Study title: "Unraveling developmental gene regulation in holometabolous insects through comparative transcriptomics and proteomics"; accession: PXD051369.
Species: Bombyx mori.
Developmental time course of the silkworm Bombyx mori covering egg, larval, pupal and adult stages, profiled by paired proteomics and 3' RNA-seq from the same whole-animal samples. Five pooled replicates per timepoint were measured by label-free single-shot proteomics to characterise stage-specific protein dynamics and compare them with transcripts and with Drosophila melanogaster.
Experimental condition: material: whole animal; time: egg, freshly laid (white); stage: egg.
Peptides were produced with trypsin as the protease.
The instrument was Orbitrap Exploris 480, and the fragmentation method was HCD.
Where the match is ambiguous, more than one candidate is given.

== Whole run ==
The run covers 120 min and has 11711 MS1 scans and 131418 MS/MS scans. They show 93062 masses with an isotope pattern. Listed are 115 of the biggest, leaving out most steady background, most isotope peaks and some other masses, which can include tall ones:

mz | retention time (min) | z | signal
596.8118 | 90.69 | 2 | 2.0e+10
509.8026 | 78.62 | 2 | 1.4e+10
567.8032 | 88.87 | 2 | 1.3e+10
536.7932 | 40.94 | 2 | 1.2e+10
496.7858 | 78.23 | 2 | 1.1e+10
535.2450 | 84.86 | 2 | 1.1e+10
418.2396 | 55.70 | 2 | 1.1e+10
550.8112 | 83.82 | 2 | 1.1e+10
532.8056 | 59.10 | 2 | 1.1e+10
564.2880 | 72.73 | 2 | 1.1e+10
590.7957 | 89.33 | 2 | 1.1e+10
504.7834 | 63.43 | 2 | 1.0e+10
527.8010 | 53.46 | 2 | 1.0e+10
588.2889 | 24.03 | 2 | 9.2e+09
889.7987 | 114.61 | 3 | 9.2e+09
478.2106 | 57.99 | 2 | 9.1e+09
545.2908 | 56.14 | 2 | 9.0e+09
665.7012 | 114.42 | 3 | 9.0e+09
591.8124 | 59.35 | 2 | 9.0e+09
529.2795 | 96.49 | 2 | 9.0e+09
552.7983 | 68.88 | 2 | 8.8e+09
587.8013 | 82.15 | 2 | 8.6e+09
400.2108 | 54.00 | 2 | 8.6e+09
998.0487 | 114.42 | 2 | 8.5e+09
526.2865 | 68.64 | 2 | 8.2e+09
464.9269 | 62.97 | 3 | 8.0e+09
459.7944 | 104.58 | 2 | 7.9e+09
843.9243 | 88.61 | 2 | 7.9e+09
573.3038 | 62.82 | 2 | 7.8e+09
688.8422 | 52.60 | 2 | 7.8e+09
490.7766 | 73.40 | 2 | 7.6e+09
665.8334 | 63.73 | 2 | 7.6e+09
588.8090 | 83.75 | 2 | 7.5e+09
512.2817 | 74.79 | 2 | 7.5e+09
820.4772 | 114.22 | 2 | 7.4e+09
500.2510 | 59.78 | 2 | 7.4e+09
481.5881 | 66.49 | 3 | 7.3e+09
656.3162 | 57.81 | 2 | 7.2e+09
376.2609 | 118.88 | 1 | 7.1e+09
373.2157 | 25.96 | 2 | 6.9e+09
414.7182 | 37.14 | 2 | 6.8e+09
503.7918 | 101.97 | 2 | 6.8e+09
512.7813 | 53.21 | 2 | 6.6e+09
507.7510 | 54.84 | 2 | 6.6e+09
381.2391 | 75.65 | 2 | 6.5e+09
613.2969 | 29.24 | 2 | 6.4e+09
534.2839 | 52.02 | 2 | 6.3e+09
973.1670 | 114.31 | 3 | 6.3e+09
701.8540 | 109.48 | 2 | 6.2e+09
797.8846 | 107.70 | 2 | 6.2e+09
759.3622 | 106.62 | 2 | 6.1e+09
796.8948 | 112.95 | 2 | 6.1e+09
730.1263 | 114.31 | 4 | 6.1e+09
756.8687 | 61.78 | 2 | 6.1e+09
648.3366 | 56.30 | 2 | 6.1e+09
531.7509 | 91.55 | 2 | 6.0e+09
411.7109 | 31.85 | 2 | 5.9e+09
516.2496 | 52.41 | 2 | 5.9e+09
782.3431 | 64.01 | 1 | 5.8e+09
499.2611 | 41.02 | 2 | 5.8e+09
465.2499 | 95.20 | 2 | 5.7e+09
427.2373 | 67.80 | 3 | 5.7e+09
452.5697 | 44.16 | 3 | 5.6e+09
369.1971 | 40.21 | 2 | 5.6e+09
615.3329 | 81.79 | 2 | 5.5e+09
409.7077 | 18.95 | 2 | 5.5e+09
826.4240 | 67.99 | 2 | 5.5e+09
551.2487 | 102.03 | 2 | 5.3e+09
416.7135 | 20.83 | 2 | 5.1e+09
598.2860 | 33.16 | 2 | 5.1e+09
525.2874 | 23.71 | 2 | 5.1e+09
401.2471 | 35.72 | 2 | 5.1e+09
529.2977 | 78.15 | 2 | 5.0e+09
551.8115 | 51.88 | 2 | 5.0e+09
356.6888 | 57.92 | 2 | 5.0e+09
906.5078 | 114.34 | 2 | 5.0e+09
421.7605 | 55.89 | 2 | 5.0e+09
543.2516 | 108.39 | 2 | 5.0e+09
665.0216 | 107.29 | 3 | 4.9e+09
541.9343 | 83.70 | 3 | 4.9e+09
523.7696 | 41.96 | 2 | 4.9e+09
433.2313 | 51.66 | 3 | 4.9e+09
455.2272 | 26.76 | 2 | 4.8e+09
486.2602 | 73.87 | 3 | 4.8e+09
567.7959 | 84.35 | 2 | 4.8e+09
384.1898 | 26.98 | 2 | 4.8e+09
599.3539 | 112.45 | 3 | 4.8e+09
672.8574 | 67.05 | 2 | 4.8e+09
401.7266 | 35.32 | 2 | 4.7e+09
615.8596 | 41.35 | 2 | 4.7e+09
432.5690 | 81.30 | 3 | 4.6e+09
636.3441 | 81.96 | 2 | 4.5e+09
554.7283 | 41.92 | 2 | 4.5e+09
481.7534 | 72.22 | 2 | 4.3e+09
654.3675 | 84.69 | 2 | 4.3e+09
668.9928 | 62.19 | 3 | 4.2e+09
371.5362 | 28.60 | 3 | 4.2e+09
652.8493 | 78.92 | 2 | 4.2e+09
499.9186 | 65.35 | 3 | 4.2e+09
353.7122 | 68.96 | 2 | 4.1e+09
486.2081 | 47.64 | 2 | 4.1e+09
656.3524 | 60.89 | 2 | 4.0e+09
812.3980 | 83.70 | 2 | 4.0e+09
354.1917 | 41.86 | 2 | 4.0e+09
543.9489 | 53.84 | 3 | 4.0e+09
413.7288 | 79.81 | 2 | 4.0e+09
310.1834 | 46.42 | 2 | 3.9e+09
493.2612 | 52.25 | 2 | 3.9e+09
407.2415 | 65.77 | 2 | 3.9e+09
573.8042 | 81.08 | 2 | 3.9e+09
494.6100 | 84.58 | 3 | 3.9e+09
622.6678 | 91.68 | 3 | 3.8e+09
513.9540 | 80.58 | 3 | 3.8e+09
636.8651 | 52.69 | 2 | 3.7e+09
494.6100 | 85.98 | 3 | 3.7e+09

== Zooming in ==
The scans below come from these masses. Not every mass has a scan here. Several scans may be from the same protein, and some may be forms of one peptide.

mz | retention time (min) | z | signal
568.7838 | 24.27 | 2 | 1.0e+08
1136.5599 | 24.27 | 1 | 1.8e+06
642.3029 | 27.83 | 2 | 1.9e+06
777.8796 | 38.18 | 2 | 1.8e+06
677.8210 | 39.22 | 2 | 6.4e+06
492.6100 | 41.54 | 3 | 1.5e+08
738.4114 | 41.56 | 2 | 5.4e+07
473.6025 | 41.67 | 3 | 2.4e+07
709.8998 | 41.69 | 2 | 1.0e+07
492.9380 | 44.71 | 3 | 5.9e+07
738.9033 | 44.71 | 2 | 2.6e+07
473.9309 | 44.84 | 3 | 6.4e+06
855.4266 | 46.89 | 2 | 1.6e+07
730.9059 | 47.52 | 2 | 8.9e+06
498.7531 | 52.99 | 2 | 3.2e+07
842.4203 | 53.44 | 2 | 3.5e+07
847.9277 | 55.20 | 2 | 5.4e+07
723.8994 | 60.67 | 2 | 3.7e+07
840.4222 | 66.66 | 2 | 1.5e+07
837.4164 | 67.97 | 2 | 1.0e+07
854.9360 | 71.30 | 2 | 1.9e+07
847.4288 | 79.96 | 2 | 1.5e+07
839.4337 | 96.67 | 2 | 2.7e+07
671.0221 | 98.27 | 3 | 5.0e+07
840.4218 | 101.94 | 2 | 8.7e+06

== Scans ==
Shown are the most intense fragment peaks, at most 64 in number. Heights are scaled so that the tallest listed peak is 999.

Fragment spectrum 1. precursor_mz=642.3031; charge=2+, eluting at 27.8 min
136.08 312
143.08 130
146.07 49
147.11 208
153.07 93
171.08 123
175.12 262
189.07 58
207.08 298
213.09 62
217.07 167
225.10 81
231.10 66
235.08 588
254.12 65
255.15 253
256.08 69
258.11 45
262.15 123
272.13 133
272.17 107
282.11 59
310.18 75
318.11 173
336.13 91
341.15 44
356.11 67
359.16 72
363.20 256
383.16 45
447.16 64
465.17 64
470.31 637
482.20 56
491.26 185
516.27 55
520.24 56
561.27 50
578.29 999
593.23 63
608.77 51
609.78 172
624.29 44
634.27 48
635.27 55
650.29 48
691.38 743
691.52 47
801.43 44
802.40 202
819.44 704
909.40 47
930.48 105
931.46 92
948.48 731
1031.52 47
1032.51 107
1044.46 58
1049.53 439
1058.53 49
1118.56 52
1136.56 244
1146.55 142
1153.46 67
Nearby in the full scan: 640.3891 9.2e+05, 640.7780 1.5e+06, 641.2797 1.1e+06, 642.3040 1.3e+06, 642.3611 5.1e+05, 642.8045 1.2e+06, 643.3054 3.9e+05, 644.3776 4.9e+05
Fragment matches: 175.12 y1 +R | 262.15 y2 +S | 363.20 y3 +T | 491.26 y4 +Q | 578.29 y5 +S | 691.38 y6 +L | 819.44 y7 +Q | 948.48 y8 +E | 1049.53 y9 +T | 1136.56 y10 +S | 235.08 b2 +M[Oxidation]S | 336.13 b3 +T | 465.17 b4 +E | 561.27 y5-NH3 | 801.43 y7-H2O | 802.40 y7-NH3 | 930.48 y8-H2O | 931.46 y8-NH3 | 1031.52 y9-H2O | 1032.51 y9-NH3 | 516.27 y9-H2O++ | 1118.56 y10-H2O | 171.08 b2-CH4SO | 217.07 b2-H2O | 272.13 b3-CH4SO | 318.11 b3-H2O | 447.16 b4-H2O | 207.08 a2 | 213.09 internal-TE-H2O | 231.10 internal-TE | 258.11 internal-EQ | 341.15 internal-TEQ-H2O | 359.16 internal-TEQ
Candidate peptides:
1. M[Oxidation]STEQLSQTSR (confidence 0.99)
Protein: Vitellogenin (VG, Q27309)

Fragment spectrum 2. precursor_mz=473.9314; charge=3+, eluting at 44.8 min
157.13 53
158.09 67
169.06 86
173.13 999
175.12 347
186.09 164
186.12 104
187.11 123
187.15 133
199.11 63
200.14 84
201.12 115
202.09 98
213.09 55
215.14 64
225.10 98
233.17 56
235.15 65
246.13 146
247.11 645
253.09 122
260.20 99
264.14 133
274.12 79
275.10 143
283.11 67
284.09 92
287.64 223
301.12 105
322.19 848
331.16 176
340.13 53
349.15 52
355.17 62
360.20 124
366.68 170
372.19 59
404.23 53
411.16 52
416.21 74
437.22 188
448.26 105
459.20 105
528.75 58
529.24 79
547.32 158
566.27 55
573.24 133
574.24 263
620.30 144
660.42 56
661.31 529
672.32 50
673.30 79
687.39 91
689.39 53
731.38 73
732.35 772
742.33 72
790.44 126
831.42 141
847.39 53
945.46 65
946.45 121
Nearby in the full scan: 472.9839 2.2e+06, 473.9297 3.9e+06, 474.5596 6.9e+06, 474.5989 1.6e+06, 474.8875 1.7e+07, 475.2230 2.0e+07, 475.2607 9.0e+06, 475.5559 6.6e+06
Fragment matches: 260.20 y2 +IK | 187.15 y3++ +I | 689.39 y6 +SNN[Deamidated] | 790.44 y7 +T | 201.12 b2 +SI | 173.13 a2
Candidate peptides:
1. SIETAKTSNN[Deamidated]IIK (confidence 0.20)
2. SIETAKTSN[Deamidated]NIIK (confidence 0.15)
Protein: Vitellogenin (VG, Q27309), if the peptide is right

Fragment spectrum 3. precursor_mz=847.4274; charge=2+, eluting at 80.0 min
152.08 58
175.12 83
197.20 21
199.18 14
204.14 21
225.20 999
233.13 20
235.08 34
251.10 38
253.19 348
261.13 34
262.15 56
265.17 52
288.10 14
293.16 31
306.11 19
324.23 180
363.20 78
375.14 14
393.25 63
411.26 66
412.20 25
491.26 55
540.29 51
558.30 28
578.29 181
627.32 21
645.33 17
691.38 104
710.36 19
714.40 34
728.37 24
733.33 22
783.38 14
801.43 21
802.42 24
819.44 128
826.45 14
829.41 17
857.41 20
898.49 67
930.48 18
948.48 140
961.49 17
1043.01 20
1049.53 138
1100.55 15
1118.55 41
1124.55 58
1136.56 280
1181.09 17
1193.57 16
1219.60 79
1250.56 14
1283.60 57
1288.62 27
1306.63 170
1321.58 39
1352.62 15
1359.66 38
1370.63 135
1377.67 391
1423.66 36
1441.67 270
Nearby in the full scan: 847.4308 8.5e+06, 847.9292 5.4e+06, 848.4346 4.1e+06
Compared with scan 1, the neutral mass is about 410.25 Da heavier. Shared peaks include that scan's y3, y4, y5, y6, y7, y8, y9 and y10. Shifted by that mass: that scan's b2 to 645.33 (b6 here).
Fragment matches: 175.12 y1 +R | 262.15 y2 +S | 363.20 y3 +T | 491.26 y4 +Q | 578.29 y5 +S | 691.38 y6 +L | 819.44 y7 +Q | 948.48 y8 +E | 1049.53 y9 +T | 1136.56 y10 +S | 1283.60 y11 +M[Oxidation] | 1370.63 y12 +S | 1441.67 y13 +A | 253.19 b2 +[Delta:H(2)C(2)]-LI | 324.23 b3 +A | 411.26 b4 +S | 558.30 b5 +M[Oxidation] | 645.33 b6 +S | 801.43 y7-H2O | 802.42 y7-NH3 | 930.48 y8-H2O | 1118.55 y10-H2O | 1219.60 y11-CH4SO | 1306.63 y12-CH4SO | 1352.62 y12-H2O | 1377.67 y13-CH4SO | 1423.66 y13-H2O | 393.25 b4-H2O | 540.29 b5-H2O | 627.32 b6-H2O | 728.37 b7-H2O | 857.41 b8-H2O | 225.20 a2 | 235.08 internal-SM[Oxidation] | 288.10 internal-ASM[Oxidation]-H2O | 306.11 internal-ASM[Oxidation]
Candidate peptides:
1. [Delta:H(2)C(2)]-LIASM[Oxidation]STEQLSQTSR (confidence 0.75)
Protein: Vitellogenin (VG, Q27309), if the peptide is right

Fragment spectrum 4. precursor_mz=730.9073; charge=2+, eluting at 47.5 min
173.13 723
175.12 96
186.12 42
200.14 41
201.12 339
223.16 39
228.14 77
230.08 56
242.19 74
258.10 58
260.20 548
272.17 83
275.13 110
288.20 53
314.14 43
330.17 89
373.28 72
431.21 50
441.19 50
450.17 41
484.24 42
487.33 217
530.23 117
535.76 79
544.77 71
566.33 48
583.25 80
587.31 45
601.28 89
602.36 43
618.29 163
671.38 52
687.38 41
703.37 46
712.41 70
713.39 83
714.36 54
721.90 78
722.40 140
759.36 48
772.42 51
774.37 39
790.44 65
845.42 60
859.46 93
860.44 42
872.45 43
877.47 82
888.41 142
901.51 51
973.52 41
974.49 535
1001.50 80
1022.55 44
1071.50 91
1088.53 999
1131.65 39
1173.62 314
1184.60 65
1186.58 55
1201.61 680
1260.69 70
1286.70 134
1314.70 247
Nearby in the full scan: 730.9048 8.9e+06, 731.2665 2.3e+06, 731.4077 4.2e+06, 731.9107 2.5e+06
Fragment matches: none made
Candidate peptides: no confident match

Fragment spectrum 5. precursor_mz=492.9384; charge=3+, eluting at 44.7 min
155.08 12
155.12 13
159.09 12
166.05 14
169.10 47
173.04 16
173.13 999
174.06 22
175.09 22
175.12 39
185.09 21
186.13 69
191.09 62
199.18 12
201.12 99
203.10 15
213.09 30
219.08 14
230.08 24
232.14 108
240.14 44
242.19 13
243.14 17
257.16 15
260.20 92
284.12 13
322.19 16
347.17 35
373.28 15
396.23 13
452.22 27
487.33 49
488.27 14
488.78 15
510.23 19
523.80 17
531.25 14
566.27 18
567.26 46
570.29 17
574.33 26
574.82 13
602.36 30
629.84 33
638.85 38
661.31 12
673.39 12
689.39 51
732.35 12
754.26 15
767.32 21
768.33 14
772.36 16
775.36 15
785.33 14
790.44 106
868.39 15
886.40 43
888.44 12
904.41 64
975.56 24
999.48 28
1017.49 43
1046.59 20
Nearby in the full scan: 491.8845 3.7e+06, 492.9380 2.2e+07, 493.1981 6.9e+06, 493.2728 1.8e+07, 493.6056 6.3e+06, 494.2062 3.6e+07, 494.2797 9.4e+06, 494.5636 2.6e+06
Fragment matches: 260.20 y2 +IK | 373.28 y3 +I | 487.33 y4 +N | 975.56 y8 | 1046.59 y9 +A | 523.80 y9++ | 574.33 y10++ +T | 638.85 y11++ +E | 201.12 b2 +SI | 242.19 y2-H2O | 629.84 y11-H2O++ | 173.13 a2 | 243.14 internal-IE
Candidate peptides:
1. SIETAK[Carboxymethyl]TSNNIIK (confidence 0.70)
Protein: Vitellogenin (VG, Q27309), if the peptide is right

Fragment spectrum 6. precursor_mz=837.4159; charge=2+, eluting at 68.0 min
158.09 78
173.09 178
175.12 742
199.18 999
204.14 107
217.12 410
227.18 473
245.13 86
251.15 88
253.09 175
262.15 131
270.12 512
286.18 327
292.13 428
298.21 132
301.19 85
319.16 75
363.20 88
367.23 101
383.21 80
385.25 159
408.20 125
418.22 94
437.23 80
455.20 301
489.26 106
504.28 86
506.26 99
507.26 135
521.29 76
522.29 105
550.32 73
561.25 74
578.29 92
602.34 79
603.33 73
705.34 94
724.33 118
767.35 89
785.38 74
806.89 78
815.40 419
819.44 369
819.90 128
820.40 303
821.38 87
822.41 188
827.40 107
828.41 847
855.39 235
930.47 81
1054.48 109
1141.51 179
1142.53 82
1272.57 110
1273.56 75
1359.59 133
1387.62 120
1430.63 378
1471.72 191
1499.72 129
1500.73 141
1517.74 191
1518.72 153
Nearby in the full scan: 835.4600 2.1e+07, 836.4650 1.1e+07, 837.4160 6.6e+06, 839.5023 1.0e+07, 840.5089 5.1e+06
Against scan 1, the neutral mass is about 390.23 Da heavier. Recurring here: that scan's y1, y2, y3, y5 and y7. Moved by the same mass: scan 1's b4 to 855.39 (b8 here).
Fragment matches: 175.12 y1 +R | 262.15 y2 +S | 363.20 y3 +T | 578.29 y5 +SQ | 819.44 y7 +QL | 724.33 y13++ | 227.18 b2 +LI | 298.21 b3 +A | 385.25 b4 +S | 855.39 b8 | 1499.72 b14 | 158.09 y1-NH3 | 245.13 y2-NH3 | 1054.48 y9-NH3 | 1141.51 y10-NH3 | 1272.57 y11-NH3 | 1359.59 y12-NH3 | 1430.63 y13-NH3 | 367.23 b4-H2O | 199.18 a2 | 827.40 a8 | 1471.72 a14 | 828.41 precursor-H2O++ | 1500.73 b14 13C
Candidate peptides:
1. LIASMSTEQLSQTSR plus a sodium ion in place of a proton (+21.982 Da), site not determined (confidence 0.90)
Protein: Vitellogenin (VG, Q27309)

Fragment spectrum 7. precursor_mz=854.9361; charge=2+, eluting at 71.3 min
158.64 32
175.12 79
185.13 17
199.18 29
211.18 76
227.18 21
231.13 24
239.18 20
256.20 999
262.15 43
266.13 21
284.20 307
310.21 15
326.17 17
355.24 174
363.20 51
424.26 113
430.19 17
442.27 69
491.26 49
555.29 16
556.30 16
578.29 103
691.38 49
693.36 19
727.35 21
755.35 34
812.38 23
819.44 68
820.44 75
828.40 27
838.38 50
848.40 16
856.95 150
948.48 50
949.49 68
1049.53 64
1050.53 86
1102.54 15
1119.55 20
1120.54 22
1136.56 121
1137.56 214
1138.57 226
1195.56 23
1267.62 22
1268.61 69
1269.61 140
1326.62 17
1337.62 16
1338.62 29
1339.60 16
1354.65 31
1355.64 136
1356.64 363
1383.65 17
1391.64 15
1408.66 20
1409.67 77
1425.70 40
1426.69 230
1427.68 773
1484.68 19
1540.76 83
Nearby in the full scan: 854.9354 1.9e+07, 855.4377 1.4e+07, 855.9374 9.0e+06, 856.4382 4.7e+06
Against scan 6, the neutral mass is about 35.04 Da heavier. Shared peaks include that scan's y1, y2, y3, y5 and y7.
Fragment matches: 175.12 y1 +R | 262.15 y2 +S | 363.20 y3 +T | 491.26 y4 +Q | 578.29 y5 +S | 691.38 y6 +L | 819.44 y7 +Q | 948.48 y8 +E | 1049.53 y9 +T | 1136.56 y10 +S | 1267.62 y11 +M | 1354.65 y12 +S | 284.20 b2 +[Carbamidomethyl]-LI | 355.24 b3 +A | 442.27 b4 +S | 1337.62 y12-NH3 | 1408.66 y13-NH3 | 424.26 b4-H2O | 555.29 b5-H2O | 256.20 a2 | 185.13 internal-IA
Candidate peptides:
1. [Carbamidomethyl]-LIASMSTEQLSQTSR (confidence 0.70)
Protein: Vitellogenin (VG, Q27309), if the peptide is right

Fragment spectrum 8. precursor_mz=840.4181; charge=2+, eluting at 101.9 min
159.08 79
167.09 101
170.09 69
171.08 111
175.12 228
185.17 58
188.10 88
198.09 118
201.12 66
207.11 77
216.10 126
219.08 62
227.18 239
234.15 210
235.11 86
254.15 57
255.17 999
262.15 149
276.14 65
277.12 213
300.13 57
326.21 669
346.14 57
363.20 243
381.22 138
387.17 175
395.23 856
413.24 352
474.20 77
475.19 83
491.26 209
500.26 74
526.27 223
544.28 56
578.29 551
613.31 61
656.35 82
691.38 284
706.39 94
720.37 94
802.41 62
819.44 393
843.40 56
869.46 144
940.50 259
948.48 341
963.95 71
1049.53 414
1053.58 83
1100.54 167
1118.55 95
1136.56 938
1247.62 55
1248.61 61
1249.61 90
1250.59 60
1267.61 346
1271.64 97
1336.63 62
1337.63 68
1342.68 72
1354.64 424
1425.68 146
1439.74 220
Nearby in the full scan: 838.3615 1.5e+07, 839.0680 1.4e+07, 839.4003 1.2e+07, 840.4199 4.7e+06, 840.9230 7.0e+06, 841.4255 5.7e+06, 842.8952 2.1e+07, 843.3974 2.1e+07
Relative to scan 6, this peptide measures about 6.00 Da heavier. Recurring here: that scan's y1, y2, y3, y5 and y7.
Fragment matches: 175.12 y1 +R | 262.15 y2 +S | 363.20 y3 +T | 491.26 y4 +Q | 578.29 y5 +S | 691.38 y6 +L | 819.44 y7 +Q | 948.48 y8 +E | 1049.53 y9 +T | 1136.56 y10 +S | 1267.61 y11 +M | 1354.64 y12 +S | 1425.68 y13 +A | 255.17 b2 +[Formyl]-LI | 326.21 b3 +A | 413.24 b4 +S | 544.28 b5 +M | 802.41 y7-NH3 | 1118.55 y10-H2O | 1250.59 y11-NH3 | 1336.63 y12-H2O | 395.23 b4-H2O | 526.27 b5-H2O | 613.31 b6-H2O | 843.40 b8-H2O | 227.18 a2 | 159.08 internal-AS | 188.10 internal-SQ-CO | 198.09 internal-SQ-H2O | 201.12 internal-LS | 216.10 internal-SQ | 219.08 internal-SM | 1337.63 y12-H2O 13C
Candidate peptides:
1. [Formyl]-LIASMSTEQLSQTSR (confidence 0.90)
Protein: Vitellogenin (VG, Q27309)

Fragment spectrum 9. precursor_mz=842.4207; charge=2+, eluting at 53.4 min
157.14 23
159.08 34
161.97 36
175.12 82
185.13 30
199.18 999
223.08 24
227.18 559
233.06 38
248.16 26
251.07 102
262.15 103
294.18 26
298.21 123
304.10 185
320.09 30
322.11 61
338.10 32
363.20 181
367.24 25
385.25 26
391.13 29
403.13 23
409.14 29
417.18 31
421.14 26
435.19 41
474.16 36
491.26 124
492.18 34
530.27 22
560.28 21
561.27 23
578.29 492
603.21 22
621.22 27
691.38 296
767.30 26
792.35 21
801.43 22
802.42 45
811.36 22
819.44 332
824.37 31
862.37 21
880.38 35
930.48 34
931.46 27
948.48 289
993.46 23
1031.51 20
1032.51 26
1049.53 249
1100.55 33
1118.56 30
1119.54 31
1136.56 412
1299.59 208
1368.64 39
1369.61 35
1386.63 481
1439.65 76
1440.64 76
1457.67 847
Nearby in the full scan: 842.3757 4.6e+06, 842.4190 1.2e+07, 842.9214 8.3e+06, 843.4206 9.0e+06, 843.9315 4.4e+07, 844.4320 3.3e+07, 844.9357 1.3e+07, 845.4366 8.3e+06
Compared with scan 8, this peptide measures about 4.01 Da heavier. Recurring here: that scan's y3, y4, y5, y6, y7, y8, y9 and y10.
Fragment matches: 175.12 y1 +R | 262.15 y2 +S | 363.20 y3 +T | 491.26 y4 +Q | 578.29 y5 +S | 691.38 y6 +L | 819.44 y7 +Q | 948.48 y8 +E | 1049.53 y9 +T | 1136.56 y10 +S | 1299.59 y11 +M[Dioxidation] | 1386.63 y12 +S | 1457.67 y13 +A | 227.18 b2 +LI | 298.21 b3 +A | 385.25 b4 +S | 993.46 b9 | 560.28 y5-H2O | 561.27 y5-NH3 | 801.43 y7-H2O | 802.42 y7-NH3 | 930.48 y8-H2O | 931.46 y8-NH3 | 1032.51 y9-NH3 | 1118.56 y10-H2O | 1119.54 y10-NH3 | 1369.61 y12-NH3 | 1439.65 y13-H2O | 1440.64 y13-NH3 | 367.24 b4-H2O | 530.27 b5-H2O | 199.18 a2 | 157.14 internal-IA-CO | 159.08 internal-AS | 185.13 internal-IA | 223.08 internal-SM[Dioxidation]-CO | 233.06 internal-SM[Dioxidation]-H2O | 251.07 internal-SM[Dioxidation] | 304.10 internal-ASM[Dioxidation]-H2O | 320.09 internal-SM[Dioxidation]S-H2O | 322.11 internal-ASM[Dioxidation] | 338.10 internal-SM[Dioxidation]S | 409.14 internal-ASM[Dioxidation]S | 435.19 internal-IASM[Dioxidation]
Candidate peptides:
1. LIASM[Dioxidation]STEQLSQTSR (confidence 0.90)
Protein: Vitellogenin (VG, Q27309)

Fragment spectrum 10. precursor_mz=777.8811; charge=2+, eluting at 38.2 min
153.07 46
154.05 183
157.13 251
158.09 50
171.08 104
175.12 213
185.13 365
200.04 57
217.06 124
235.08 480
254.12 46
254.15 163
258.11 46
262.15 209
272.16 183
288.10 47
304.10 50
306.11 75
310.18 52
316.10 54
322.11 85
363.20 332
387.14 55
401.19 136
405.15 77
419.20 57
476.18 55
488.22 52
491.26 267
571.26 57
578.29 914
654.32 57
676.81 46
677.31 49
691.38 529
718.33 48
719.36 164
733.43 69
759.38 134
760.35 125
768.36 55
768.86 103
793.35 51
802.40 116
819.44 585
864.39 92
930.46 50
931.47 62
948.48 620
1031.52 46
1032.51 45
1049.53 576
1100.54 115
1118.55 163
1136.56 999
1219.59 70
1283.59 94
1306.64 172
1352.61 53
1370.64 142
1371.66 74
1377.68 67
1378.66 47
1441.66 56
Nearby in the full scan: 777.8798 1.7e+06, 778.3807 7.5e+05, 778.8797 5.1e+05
Against scan 1, the neutral mass is about 271.16 Da heavier. Recurring here: that scan's y3, y4, y5, y6, y7, y8, y9 and y10.
Fragment matches: 175.12 y1 +R | 262.15 y2 +S | 363.20 y3 +T | 491.26 y4 +Q | 578.29 y5 +S | 691.38 y6 +L | 819.44 y7 +Q | 948.48 y8 +E | 1049.53 y9 +T | 1136.56 y10 +S | 1283.59 y11 +M[Oxidation] | 1370.64 y12 +S | 1441.66 y13 +A | 185.13 b2 +IA | 272.16 b3 +S | 419.20 b4 +M[Oxidation] | 864.39 b8 | 158.09 y1-NH3 | 802.40 y7-NH3 | 1031.52 y9-H2O | 1032.51 y9-NH3 | 1118.55 y10-H2O | 1306.64 y12-CH4SO | 1352.61 y12-H2O | 676.81 y12-H2O++ | 677.31 y12-NH3++ | 1377.68 y13-CH4SO | 254.15 b3-H2O | 401.19 b4-H2O | 488.22 b5-H2O | 157.13 a2 | 217.06 internal-SM[Oxidation]-H2O | 235.08 internal-SM[Oxidation] | 258.11 internal-EQ | 288.10 internal-ASM[Oxidation]-H2O | 306.11 internal-ASM[Oxidation] | 322.11 internal-SM[Oxidation]S
Candidate peptides:
1. IASM[Oxidation]STEQLSQTSR (confidence 0.99)
Protein: Vitellogenin (VG, Q27309)

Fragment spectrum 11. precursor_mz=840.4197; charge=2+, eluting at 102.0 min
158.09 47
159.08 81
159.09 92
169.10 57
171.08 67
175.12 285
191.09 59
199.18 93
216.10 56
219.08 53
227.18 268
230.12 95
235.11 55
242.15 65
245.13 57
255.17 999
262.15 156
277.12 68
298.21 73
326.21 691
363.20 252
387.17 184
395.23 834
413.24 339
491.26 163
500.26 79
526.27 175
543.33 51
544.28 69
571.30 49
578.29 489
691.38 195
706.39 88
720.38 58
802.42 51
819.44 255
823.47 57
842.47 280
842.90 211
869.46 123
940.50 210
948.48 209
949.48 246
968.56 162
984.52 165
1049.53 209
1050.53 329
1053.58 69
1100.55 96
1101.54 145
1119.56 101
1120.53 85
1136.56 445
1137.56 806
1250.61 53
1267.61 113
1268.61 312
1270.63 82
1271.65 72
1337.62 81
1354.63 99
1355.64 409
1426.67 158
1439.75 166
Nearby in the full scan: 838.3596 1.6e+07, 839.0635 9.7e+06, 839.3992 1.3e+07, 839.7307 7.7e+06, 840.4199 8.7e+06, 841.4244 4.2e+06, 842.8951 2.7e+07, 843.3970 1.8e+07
Same precursor as scan 8 and at about the same time. Recurring here: that scan's y5, y6, y7, y8, y9, y10, y11 and y12.
Fragment matches: 175.12 y1 +R | 262.15 y2 +S | 363.20 y3 +T | 491.26 y4 +Q | 578.29 y5 +S | 691.38 y6 +L | 819.44 y7 +Q | 948.48 y8 +E | 1049.53 y9 +T | 1136.56 y10 +S | 1267.61 y11 +M | 1354.63 y12 +S | 255.17 b2 +[Formyl]-LI | 326.21 b3 +A | 413.24 b4 +S | 544.28 b5 +M | 158.09 y1-NH3 | 245.13 y2-NH3 | 1337.62 y12-NH3 | 395.23 b4-H2O | 526.27 b5-H2O | 227.18 a2 | 298.21 a3 | 159.08 internal-AS | 191.09 internal-SM-CO | 216.10 internal-SQ | 219.08 internal-SM | 230.12 internal-QT | 242.15 internal-QL | 949.48 y8 13C
Candidate peptides:
1. [Formyl]-LIASMSTEQLSQTSR (confidence 0.90)
Protein: Vitellogenin (VG, Q27309)

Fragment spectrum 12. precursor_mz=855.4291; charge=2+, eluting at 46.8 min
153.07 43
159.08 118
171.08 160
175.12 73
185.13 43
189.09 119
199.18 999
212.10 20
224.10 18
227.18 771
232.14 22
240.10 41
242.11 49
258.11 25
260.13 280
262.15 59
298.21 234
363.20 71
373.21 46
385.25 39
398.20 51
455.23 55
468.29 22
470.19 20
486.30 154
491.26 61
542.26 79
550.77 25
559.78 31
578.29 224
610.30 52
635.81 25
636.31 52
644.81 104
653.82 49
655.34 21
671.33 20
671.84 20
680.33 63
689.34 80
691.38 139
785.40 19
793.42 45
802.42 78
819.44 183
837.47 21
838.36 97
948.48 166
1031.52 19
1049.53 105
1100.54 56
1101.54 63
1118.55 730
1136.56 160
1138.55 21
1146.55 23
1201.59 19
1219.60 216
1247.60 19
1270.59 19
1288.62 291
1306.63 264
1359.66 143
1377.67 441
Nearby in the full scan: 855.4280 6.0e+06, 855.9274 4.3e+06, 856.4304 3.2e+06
Fragment matches: none made
Candidate peptides: no peptide assigned

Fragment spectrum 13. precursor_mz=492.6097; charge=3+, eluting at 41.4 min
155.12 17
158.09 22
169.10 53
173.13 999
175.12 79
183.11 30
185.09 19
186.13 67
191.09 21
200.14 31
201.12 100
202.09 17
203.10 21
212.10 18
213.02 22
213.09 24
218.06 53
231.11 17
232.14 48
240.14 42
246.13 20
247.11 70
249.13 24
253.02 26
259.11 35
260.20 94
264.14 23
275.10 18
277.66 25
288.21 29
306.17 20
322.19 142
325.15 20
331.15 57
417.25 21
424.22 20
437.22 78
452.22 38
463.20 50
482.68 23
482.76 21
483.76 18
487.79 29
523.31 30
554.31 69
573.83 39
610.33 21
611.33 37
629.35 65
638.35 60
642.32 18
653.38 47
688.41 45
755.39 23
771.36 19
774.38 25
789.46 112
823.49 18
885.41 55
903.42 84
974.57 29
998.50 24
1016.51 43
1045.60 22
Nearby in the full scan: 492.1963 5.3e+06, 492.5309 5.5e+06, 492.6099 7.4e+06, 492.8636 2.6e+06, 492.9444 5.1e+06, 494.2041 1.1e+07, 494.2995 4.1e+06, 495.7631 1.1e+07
Fragment matches: 260.20 y2 +IK | 688.41 y6 | 789.46 y7 +T | 974.57 y8 +K[Carbamidomethyl] | 487.79 y8++ | 1045.60 y9 +A | 523.31 y9++ | 573.83 y10++ +T | 638.35 y11++ +E | 201.12 b2 +SI | 629.35 y11-H2O++ | 183.11 b2-H2O | 173.13 a2
Candidate peptides:
1. SIETAK[Carbamidomethyl]TSNNIIK (confidence 0.90)
Protein: Vitellogenin (VG, Q27309)

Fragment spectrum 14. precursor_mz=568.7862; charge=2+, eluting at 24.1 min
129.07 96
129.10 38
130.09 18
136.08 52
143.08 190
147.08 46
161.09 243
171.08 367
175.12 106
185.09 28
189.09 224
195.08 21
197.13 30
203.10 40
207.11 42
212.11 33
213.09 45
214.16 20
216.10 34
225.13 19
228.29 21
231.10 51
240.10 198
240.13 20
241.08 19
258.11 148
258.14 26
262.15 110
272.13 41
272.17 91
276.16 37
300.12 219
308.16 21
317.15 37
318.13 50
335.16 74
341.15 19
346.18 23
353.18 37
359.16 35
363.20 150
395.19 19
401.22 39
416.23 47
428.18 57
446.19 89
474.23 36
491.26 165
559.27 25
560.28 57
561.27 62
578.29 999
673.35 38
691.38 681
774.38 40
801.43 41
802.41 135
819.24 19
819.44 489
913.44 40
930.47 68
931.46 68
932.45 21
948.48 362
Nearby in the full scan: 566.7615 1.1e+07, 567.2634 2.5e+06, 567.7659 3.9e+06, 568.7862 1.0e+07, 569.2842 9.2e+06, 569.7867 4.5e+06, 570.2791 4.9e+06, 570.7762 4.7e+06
Relative to scan 1, this peptide measures about 147.03 Da lighter. Shared peaks include that scan's y1, y2, y3, y4, y5, y6, y7 and y8. Shifted by that mass: that scan's b3 to 189.09 (b2 here), b4 to 318.13 (b3 here).
Fragment matches: 175.12 y1 +R | 262.15 y2 +S | 363.20 y3 +T | 491.26 y4 +Q | 578.29 y5 +S | 691.38 y6 +L | 819.44 y7 +Q | 948.48 y8 +E | 189.09 b2 +ST | 318.13 b3 +E | 446.19 b4 +Q | 559.27 b5 +L | 346.18 y3-NH3 | 474.23 y4-NH3 | 560.28 y5-H2O | 561.27 y5-NH3 | 801.43 y7-H2O | 802.41 y7-NH3 | 401.22 y7-H2O++ | 930.47 y8-H2O | 931.46 y8-NH3 | 171.08 b2-H2O | 300.12 b3-H2O | 428.18 b4-H2O | 161.09 a2 | 203.10 internal-TE-CO | 213.09 internal-TE-H2O | 216.10 internal-SQ | 231.10 internal-TE | 240.10 internal-EQ-H2O | 258.11 internal-EQ | 317.15 internal-SQT | 341.15 internal-TEQ-H2O | 359.16 internal-TEQ
Candidate peptides:
1. STEQLSQTSR (confidence 0.99)
Protein: Vitellogenin (VG, Q27309)

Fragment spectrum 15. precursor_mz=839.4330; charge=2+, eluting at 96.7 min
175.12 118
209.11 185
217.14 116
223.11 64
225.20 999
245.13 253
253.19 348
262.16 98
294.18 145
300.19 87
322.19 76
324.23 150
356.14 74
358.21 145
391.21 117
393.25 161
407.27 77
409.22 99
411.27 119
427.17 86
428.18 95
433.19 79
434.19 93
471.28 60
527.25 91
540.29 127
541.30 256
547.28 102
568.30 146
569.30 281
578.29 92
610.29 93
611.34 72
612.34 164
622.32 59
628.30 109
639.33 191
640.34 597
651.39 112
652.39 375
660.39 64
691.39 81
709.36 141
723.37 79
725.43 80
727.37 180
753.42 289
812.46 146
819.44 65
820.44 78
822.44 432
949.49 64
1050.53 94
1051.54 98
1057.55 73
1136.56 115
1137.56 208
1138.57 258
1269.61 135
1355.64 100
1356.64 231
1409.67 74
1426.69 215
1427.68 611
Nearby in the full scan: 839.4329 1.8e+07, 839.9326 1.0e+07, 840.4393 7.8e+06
Compared with scan 8, this peptide measures about 1.97 Da lighter. Shared peaks include scan 8's y1, y2, y5, y7 and y10. Shifted by that mass: scan 8's b3 to 324.23, b4 to 411.27.
Fragment matches: 175.12 y1 +R | 262.16 y2 +S | 578.29 y5 +SQT | 819.44 y7 +QL | 1136.56 y10 +STE | 253.19 b2 +[Delta:H(2)C(2)]-LI | 324.23 b3 +A | 411.27 b4 +S | 393.25 b4-H2O | 225.20 a2
Candidate peptides:
1. [Delta:H(2)C(2)]-LIASMSTEQLSQTSR (confidence 0.70)
Protein: Vitellogenin (VG, Q27309), if the peptide is right

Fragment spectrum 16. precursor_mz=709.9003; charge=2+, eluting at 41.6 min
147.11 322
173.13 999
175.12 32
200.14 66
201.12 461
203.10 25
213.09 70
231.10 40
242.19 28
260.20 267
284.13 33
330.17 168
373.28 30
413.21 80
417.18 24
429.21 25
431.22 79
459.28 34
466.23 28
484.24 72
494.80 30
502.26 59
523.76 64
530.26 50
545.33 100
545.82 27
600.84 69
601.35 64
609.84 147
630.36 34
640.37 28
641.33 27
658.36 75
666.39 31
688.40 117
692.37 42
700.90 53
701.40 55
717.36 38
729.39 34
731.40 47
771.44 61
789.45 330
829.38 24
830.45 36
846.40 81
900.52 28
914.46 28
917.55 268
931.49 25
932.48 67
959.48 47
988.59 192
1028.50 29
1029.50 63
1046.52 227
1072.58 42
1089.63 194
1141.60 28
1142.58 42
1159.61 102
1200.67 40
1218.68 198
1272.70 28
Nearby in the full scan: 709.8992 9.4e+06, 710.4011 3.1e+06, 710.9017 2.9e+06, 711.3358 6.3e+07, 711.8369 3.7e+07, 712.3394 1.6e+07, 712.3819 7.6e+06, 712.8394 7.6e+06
Relative to scan 13, the neutral mass is about 57.02 Da lighter. Recurring here: that scan's b2, y2, y6 and y7. Shifted by that mass, divided by the ion's charge: scan 13's y8 to 917.55, y8++ to 459.28, y9 to 988.59, y9++ to 494.80, y11++ to 609.84.
Fragment matches: 147.11 y1 +K | 260.20 y2 +I | 373.28 y3 +I | 688.40 y6 +SNN | 789.45 y7 +T | 917.55 y8 +K | 459.28 y8++ | 988.59 y9 +A | 494.80 y9++ | 1089.63 y10 +T | 1218.68 y11 +E | 609.84 y11++ | 666.39 y12++ +I | 201.12 b2 +SI | 330.17 b3 +E | 431.22 b4 +T | 502.26 b5 +A | 731.40 b7 +KT | 932.48 b9 +SN | 1046.52 b10 +N | 523.76 b10++ | 1159.61 b11 +I | 1272.70 b12 +I | 242.19 y2-H2O | 771.44 y7-H2O | 900.52 y8-NH3 | 1200.67 y11-H2O | 600.84 y11-H2O++ | 413.21 b4-H2O | 484.24 b5-H2O | 914.46 b9-H2O | 1029.50 b10-NH3 | 1141.60 b11-H2O | 1142.58 b11-NH3 | 173.13 a2 | 700.90 precursor-H2O++ | 200.14 internal-AK | 203.10 internal-ET-CO | 213.09 internal-ET-H2O | 231.10 internal-ET | 417.18 internal-TSNN | 429.21 internal-SNNI | 701.40 precursor-H2O++ 13C
Candidate peptides:
1. SIETAKTSNNIIK (confidence 0.99)
Protein: Vitellogenin (VG, Q27309)

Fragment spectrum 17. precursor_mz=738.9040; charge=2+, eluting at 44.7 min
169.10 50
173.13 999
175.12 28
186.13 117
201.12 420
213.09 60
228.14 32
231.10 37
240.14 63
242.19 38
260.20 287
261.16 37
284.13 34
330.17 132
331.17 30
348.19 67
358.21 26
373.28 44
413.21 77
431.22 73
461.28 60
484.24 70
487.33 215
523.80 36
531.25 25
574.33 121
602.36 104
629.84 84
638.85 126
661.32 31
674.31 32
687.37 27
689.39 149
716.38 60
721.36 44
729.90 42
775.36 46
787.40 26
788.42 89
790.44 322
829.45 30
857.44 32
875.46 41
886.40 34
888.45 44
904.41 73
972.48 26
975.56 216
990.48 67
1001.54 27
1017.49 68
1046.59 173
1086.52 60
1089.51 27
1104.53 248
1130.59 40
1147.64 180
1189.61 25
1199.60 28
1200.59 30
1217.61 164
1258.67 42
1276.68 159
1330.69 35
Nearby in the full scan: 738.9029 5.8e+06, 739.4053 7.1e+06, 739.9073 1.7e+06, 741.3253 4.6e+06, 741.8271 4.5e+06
Fragment matches: 260.20 y2 +IK | 373.28 y3 +I | 487.33 y4 +N | 975.56 y8 | 1046.59 y9 +A | 523.80 y9++ | 1147.64 y10 +T | 574.33 y10++ | 1276.68 y11 +E | 638.85 y11++ | 201.12 b2 +SI | 330.17 b3 +E | 431.22 b4 +T | 990.48 b9 | 1104.53 b10 +N | 1217.61 b11 +I | 1330.69 b12 +I | 242.19 y2-H2O | 1258.67 y11-H2O | 629.84 y11-H2O++ | 413.21 b4-H2O | 484.24 b5-H2O | 972.48 b9-H2O | 1086.52 b10-H2O | 1199.60 b11-H2O | 173.13 a2 | 1189.61 a11 | 729.90 precursor-H2O++ | 213.09 internal-ET-H2O | 228.14 internal-NI | 231.10 internal-ET
Candidate peptides:
1. SIETAK[Carboxymethyl]TSNNIIK (confidence 0.50)
Protein: Vitellogenin (VG, Q27309), if the peptide is right

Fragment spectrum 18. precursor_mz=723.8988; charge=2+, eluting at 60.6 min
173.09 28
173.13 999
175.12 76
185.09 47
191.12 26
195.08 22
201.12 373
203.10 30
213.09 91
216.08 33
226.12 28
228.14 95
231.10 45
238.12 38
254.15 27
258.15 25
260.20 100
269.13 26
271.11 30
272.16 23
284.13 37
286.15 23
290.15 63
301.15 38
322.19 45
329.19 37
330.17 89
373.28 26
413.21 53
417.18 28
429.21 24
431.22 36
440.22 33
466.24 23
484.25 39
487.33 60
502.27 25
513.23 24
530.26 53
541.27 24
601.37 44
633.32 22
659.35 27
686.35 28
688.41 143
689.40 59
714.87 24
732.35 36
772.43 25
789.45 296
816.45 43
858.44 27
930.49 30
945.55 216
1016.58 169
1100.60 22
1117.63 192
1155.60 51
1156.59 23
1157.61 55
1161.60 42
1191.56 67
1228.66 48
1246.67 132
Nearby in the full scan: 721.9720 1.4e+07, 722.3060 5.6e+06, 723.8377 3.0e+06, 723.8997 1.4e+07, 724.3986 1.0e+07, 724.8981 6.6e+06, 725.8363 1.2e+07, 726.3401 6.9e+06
Against scan 16, the neutral mass is about 28.00 Da heavier. Shared peaks include scan 16's b2, b3, b4, y2, y3, y6 and y7. Moved by the same mass: that scan's y8 to 945.55, y9 to 1016.58, y10 to 1117.63, y11 to 1246.67.
Fragment matches: 260.20 y2 +IK | 373.28 y3 +I | 487.33 y4 +N | 601.37 y5 +N | 688.41 y6 +S | 789.45 y7 +T | 945.55 y8 +K[Formyl] | 1016.58 y9 +A | 1117.63 y10 +T | 1246.67 y11 +E | 201.12 b2 +SI | 330.17 b3 +E | 431.22 b4 +T | 772.43 y7-NH3 | 1100.60 y10-NH3 | 1228.66 y11-H2O | 413.21 b4-H2O | 484.25 b5-H2O | 173.13 a2 | 173.09 internal-TA | 203.10 internal-ET-CO | 213.09 internal-ET-H2O | 228.14 internal-AK[Formyl] | 231.10 internal-ET | 258.15 internal-K[Formyl]T | 329.19 internal-TAK[Formyl] | 417.18 internal-TSNN | 429.21 internal-SNNI
Candidate peptides:
1. SIETAK[Formyl]TSNNIIK (confidence 0.90)
Protein: Vitellogenin (VG, Q27309)

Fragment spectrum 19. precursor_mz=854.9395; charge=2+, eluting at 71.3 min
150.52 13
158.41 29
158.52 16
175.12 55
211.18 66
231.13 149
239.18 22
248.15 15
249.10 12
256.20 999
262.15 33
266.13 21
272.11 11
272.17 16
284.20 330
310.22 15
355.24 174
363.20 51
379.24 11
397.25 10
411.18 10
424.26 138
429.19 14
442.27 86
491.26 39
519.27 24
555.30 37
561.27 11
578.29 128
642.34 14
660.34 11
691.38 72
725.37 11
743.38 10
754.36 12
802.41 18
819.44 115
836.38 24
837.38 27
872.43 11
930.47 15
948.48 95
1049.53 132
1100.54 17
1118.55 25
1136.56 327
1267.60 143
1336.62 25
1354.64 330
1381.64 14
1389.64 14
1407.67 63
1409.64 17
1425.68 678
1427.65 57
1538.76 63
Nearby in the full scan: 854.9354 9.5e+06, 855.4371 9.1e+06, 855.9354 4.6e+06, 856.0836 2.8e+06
Compared with scan 9, the neutral mass is about 25.04 Da heavier. Shared peaks include scan 9's y3, y4, y5, y6, y7, y8, y9 and y10.
Fragment matches: 175.12 y1 +R | 262.15 y2 +S | 363.20 y3 +T | 491.26 y4 +Q | 578.29 y5 +S | 691.38 y6 +L | 819.44 y7 +Q | 948.48 y8 +E | 1049.53 y9 +T | 1136.56 y10 +S | 1267.60 y11 +M | 1354.64 y12 +S | 1425.68 y13 +A | 1538.76 y14 +I | 284.20 b2 +[Carbamidomethyl]-LI | 355.24 b3 +A | 442.27 b4 +S | 660.34 b6 +MS | 561.27 y5-NH3 | 802.41 y7-NH3 | 930.47 y8-H2O | 1118.55 y10-H2O | 1336.62 y12-H2O | 1407.67 y13-H2O | 424.26 b4-H2O | 555.30 b5-H2O | 642.34 b6-H2O | 743.38 b7-H2O | 872.43 b8-H2O | 256.20 a2
Candidate peptides:
1. [Carbamidomethyl]-LIASMSTEQLSQTSR (confidence 0.80)
Protein: Vitellogenin (VG, Q27309), if the peptide is right

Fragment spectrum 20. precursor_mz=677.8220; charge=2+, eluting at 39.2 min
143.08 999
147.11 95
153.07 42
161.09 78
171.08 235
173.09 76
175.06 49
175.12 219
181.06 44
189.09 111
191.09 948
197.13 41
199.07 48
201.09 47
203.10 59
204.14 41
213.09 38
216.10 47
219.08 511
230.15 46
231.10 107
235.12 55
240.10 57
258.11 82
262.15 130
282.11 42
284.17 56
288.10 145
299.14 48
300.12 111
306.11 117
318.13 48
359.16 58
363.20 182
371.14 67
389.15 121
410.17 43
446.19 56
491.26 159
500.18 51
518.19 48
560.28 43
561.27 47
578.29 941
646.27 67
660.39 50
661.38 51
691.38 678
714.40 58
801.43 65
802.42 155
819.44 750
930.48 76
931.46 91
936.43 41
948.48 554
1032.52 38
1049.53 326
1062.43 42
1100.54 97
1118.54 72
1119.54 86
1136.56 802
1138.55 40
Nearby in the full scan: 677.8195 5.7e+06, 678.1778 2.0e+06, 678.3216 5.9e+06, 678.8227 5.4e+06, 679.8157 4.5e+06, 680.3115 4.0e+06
Against scan 14, the neutral mass is about 218.07 Da heavier. Recurring here: scan 14's y1, y2, y3, y4, y5, y6, y7 and y8.
Fragment matches: 175.12 y1 +R | 262.15 y2 +S | 363.20 y3 +T | 491.26 y4 +Q | 578.29 y5 +S | 691.38 y6 +L | 819.44 y7 +Q | 948.48 y8 +E | 1049.53 y9 +T | 1136.56 y10 +S | 219.08 b2 +SM | 306.11 b3 +S | 560.28 y5-H2O | 561.27 y5-NH3 | 801.43 y7-H2O | 802.42 y7-NH3 | 930.48 y8-H2O | 931.46 y8-NH3 | 1118.54 y10-H2O | 1119.54 y10-NH3 | 288.10 b3-H2O | 389.15 b4-H2O | 518.19 b5-H2O | 191.09 a2 | 161.09 internal-ST-CO | 171.08 internal-ST-H2O | 189.09 internal-ST | 203.10 internal-TE-CO | 213.09 internal-TE-H2O | 216.10 internal-SQ | 231.10 internal-TE | 240.10 internal-EQ-H2O | 258.11 internal-EQ | 300.12 internal-STE-H2O | 318.13 internal-STE | 359.16 internal-TEQ
Candidate peptides:
1. SMSTEQLSQTSR (confidence 0.99)
Protein: Vitellogenin (VG, Q27309)

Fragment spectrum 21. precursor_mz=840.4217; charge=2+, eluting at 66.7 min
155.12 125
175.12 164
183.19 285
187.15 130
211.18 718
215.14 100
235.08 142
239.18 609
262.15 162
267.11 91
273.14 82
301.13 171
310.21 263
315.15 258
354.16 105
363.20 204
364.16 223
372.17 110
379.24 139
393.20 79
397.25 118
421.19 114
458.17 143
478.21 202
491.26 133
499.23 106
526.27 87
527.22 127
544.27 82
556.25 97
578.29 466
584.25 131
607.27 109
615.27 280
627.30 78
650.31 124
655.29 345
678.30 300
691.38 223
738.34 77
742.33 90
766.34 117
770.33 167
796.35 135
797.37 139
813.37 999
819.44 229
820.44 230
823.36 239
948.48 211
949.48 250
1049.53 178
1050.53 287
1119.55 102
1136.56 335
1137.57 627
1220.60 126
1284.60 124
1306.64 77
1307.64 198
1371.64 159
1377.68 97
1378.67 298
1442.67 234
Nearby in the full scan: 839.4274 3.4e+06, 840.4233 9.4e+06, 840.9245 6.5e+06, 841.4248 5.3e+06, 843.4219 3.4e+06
Same precursor as scan 11, but 35 min earlier. The peaks in common include that scan's y3, y4, y5, y6, y7, y8, y9 and y10.
Fragment matches: 175.12 y1 +R | 262.15 y2 +S | 363.20 y3 +T | 491.26 y4 +Q | 578.29 y5 +S | 691.38 y6 +L | 819.44 y7 +Q | 948.48 y8 +E | 1049.53 y9 +T | 1136.56 y10 +S | 526.27 b5-H2O | 820.44 y7 13C | 949.48 y8 13C
Candidate peptides:
1. [Formyl]-LIASMSTEQLSQTSR (confidence 0.75)
2. LIAS[Formyl]MSTEQLSQTSR (confidence 0.15)
Protein: Vitellogenin (VG, Q27309)

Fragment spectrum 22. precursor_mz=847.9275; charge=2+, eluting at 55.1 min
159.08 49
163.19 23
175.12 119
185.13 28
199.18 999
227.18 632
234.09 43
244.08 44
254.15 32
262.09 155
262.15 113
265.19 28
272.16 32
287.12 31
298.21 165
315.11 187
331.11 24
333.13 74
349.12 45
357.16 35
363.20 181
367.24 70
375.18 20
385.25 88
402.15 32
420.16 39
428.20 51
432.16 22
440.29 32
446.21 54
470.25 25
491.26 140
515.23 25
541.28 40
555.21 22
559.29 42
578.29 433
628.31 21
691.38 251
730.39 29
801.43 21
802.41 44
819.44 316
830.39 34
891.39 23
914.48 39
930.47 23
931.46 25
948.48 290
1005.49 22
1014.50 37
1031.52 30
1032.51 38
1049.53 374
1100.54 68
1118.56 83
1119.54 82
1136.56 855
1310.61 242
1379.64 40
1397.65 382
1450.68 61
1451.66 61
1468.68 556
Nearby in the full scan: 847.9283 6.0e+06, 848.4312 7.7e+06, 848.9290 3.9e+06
Fragment matches: none made
Candidate peptides: no peptide assigned

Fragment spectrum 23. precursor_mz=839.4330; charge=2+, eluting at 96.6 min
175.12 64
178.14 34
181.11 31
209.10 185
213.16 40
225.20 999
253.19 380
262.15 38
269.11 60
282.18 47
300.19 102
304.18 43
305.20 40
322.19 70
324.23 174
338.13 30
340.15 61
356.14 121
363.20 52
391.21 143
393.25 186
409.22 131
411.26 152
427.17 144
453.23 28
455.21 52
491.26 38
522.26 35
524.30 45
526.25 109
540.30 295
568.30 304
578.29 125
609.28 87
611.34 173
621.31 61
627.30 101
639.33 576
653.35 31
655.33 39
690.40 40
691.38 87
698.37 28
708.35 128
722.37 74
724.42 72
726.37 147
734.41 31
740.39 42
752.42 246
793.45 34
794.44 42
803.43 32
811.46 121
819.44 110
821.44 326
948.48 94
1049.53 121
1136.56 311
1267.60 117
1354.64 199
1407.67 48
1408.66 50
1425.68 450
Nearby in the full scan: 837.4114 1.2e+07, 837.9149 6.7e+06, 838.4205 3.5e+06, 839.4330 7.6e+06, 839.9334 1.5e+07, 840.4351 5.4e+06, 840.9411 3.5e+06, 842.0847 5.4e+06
Relative to scan 8, this peptide measures about 1.97 Da lighter. Shared peaks include that scan's y6, y7, y8, y9, y10, y11, y12 and y13. Moved by the same mass: scan 8's b3 to 324.23, b4 to 411.26.
Fragment matches: 175.12 y1 +R | 262.15 y2 +S | 363.20 y3 +T | 491.26 y4 +Q | 578.29 y5 +S | 691.38 y6 +L | 819.44 y7 +Q | 948.48 y8 +E | 1049.53 y9 +T | 1136.56 y10 +S | 1267.60 y11 +M | 1354.64 y12 +S | 1425.68 y13 +A | 253.19 b2 +[Delta:H(2)C(2)]-LI | 324.23 b3 +A | 411.26 b4 +S | 1407.67 y13-H2O | 1408.66 y13-NH3 | 393.25 b4-H2O | 524.30 b5-H2O | 225.20 a2
Candidate peptides:
1. [Delta:H(2)C(2)]-LIASMSTEQLSQTSR (confidence 0.75)
Protein: Vitellogenin (VG, Q27309), if the peptide is right

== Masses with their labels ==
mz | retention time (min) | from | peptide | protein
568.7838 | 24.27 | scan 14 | STEQLSQTSR | VG
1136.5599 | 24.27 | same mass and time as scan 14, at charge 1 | STEQLSQTSR | VG
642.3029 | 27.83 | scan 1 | M[Oxidation]STEQLSQTSR | VG
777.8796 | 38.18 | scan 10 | IASM[Oxidation]STEQLSQTSR | VG
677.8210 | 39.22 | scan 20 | SMSTEQLSQTSR | VG
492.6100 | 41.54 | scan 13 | SIETAK[Carbamidomethyl]TSNNIIK | VG
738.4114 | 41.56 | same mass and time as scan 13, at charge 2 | SIETAK[Carbamidomethyl]TSNNIIK | VG
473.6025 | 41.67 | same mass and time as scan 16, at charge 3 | SIETAKTSNNIIK | VG
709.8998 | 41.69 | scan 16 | SIETAKTSNNIIK | VG
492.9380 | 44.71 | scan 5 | SIETAK[Carboxymethyl]TSNNIIK (uncertain) | VG, if the peptide is right
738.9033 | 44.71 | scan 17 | SIETAK[Carboxymethyl]TSNNIIK (only a guess) | VG, if the peptide is right
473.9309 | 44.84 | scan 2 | SIETAKTSNN[Deamidated]IIK (only a guess) | VG, if the peptide is right
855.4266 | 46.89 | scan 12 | no label | -
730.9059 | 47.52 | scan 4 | no label | -
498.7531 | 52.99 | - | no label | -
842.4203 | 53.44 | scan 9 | LIASM[Dioxidation]STEQLSQTSR | VG
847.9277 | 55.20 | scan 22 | no label | -
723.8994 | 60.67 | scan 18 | SIETAK[Formyl]TSNNIIK | VG
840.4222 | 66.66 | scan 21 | [Formyl]-LIASMSTEQLSQTSR (site uncertain) | VG
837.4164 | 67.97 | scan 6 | LIASMSTEQLSQTSR with a sodium ion in place of a proton (+21.982 Da) (unlocalised) | VG
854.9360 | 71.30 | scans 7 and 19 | [Carbamidomethyl]-LIASMSTEQLSQTSR (uncertain) | VG, if the peptide is right
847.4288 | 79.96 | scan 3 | [Delta:H(2)C(2)]-LIASM[Oxidation]STEQLSQTSR (uncertain) | VG, if the peptide is right
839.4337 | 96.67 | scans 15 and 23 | [Delta:H(2)C(2)]-LIASMSTEQLSQTSR (uncertain) | VG, if the peptide is right
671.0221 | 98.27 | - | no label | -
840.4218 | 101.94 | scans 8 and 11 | [Formyl]-LIASMSTEQLSQTSR | VG

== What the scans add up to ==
- Scans 1, 6, 8, 9, 10, 11, 13, 14, 16, 18, 20 and 21: 6 peptides of Vitellogenin (VG, Q27309). These scans cover residues 467-494 of its 1782 residues. Scans 2, 3, 5, 7, 15, 17, 19 and 23 may belong here too.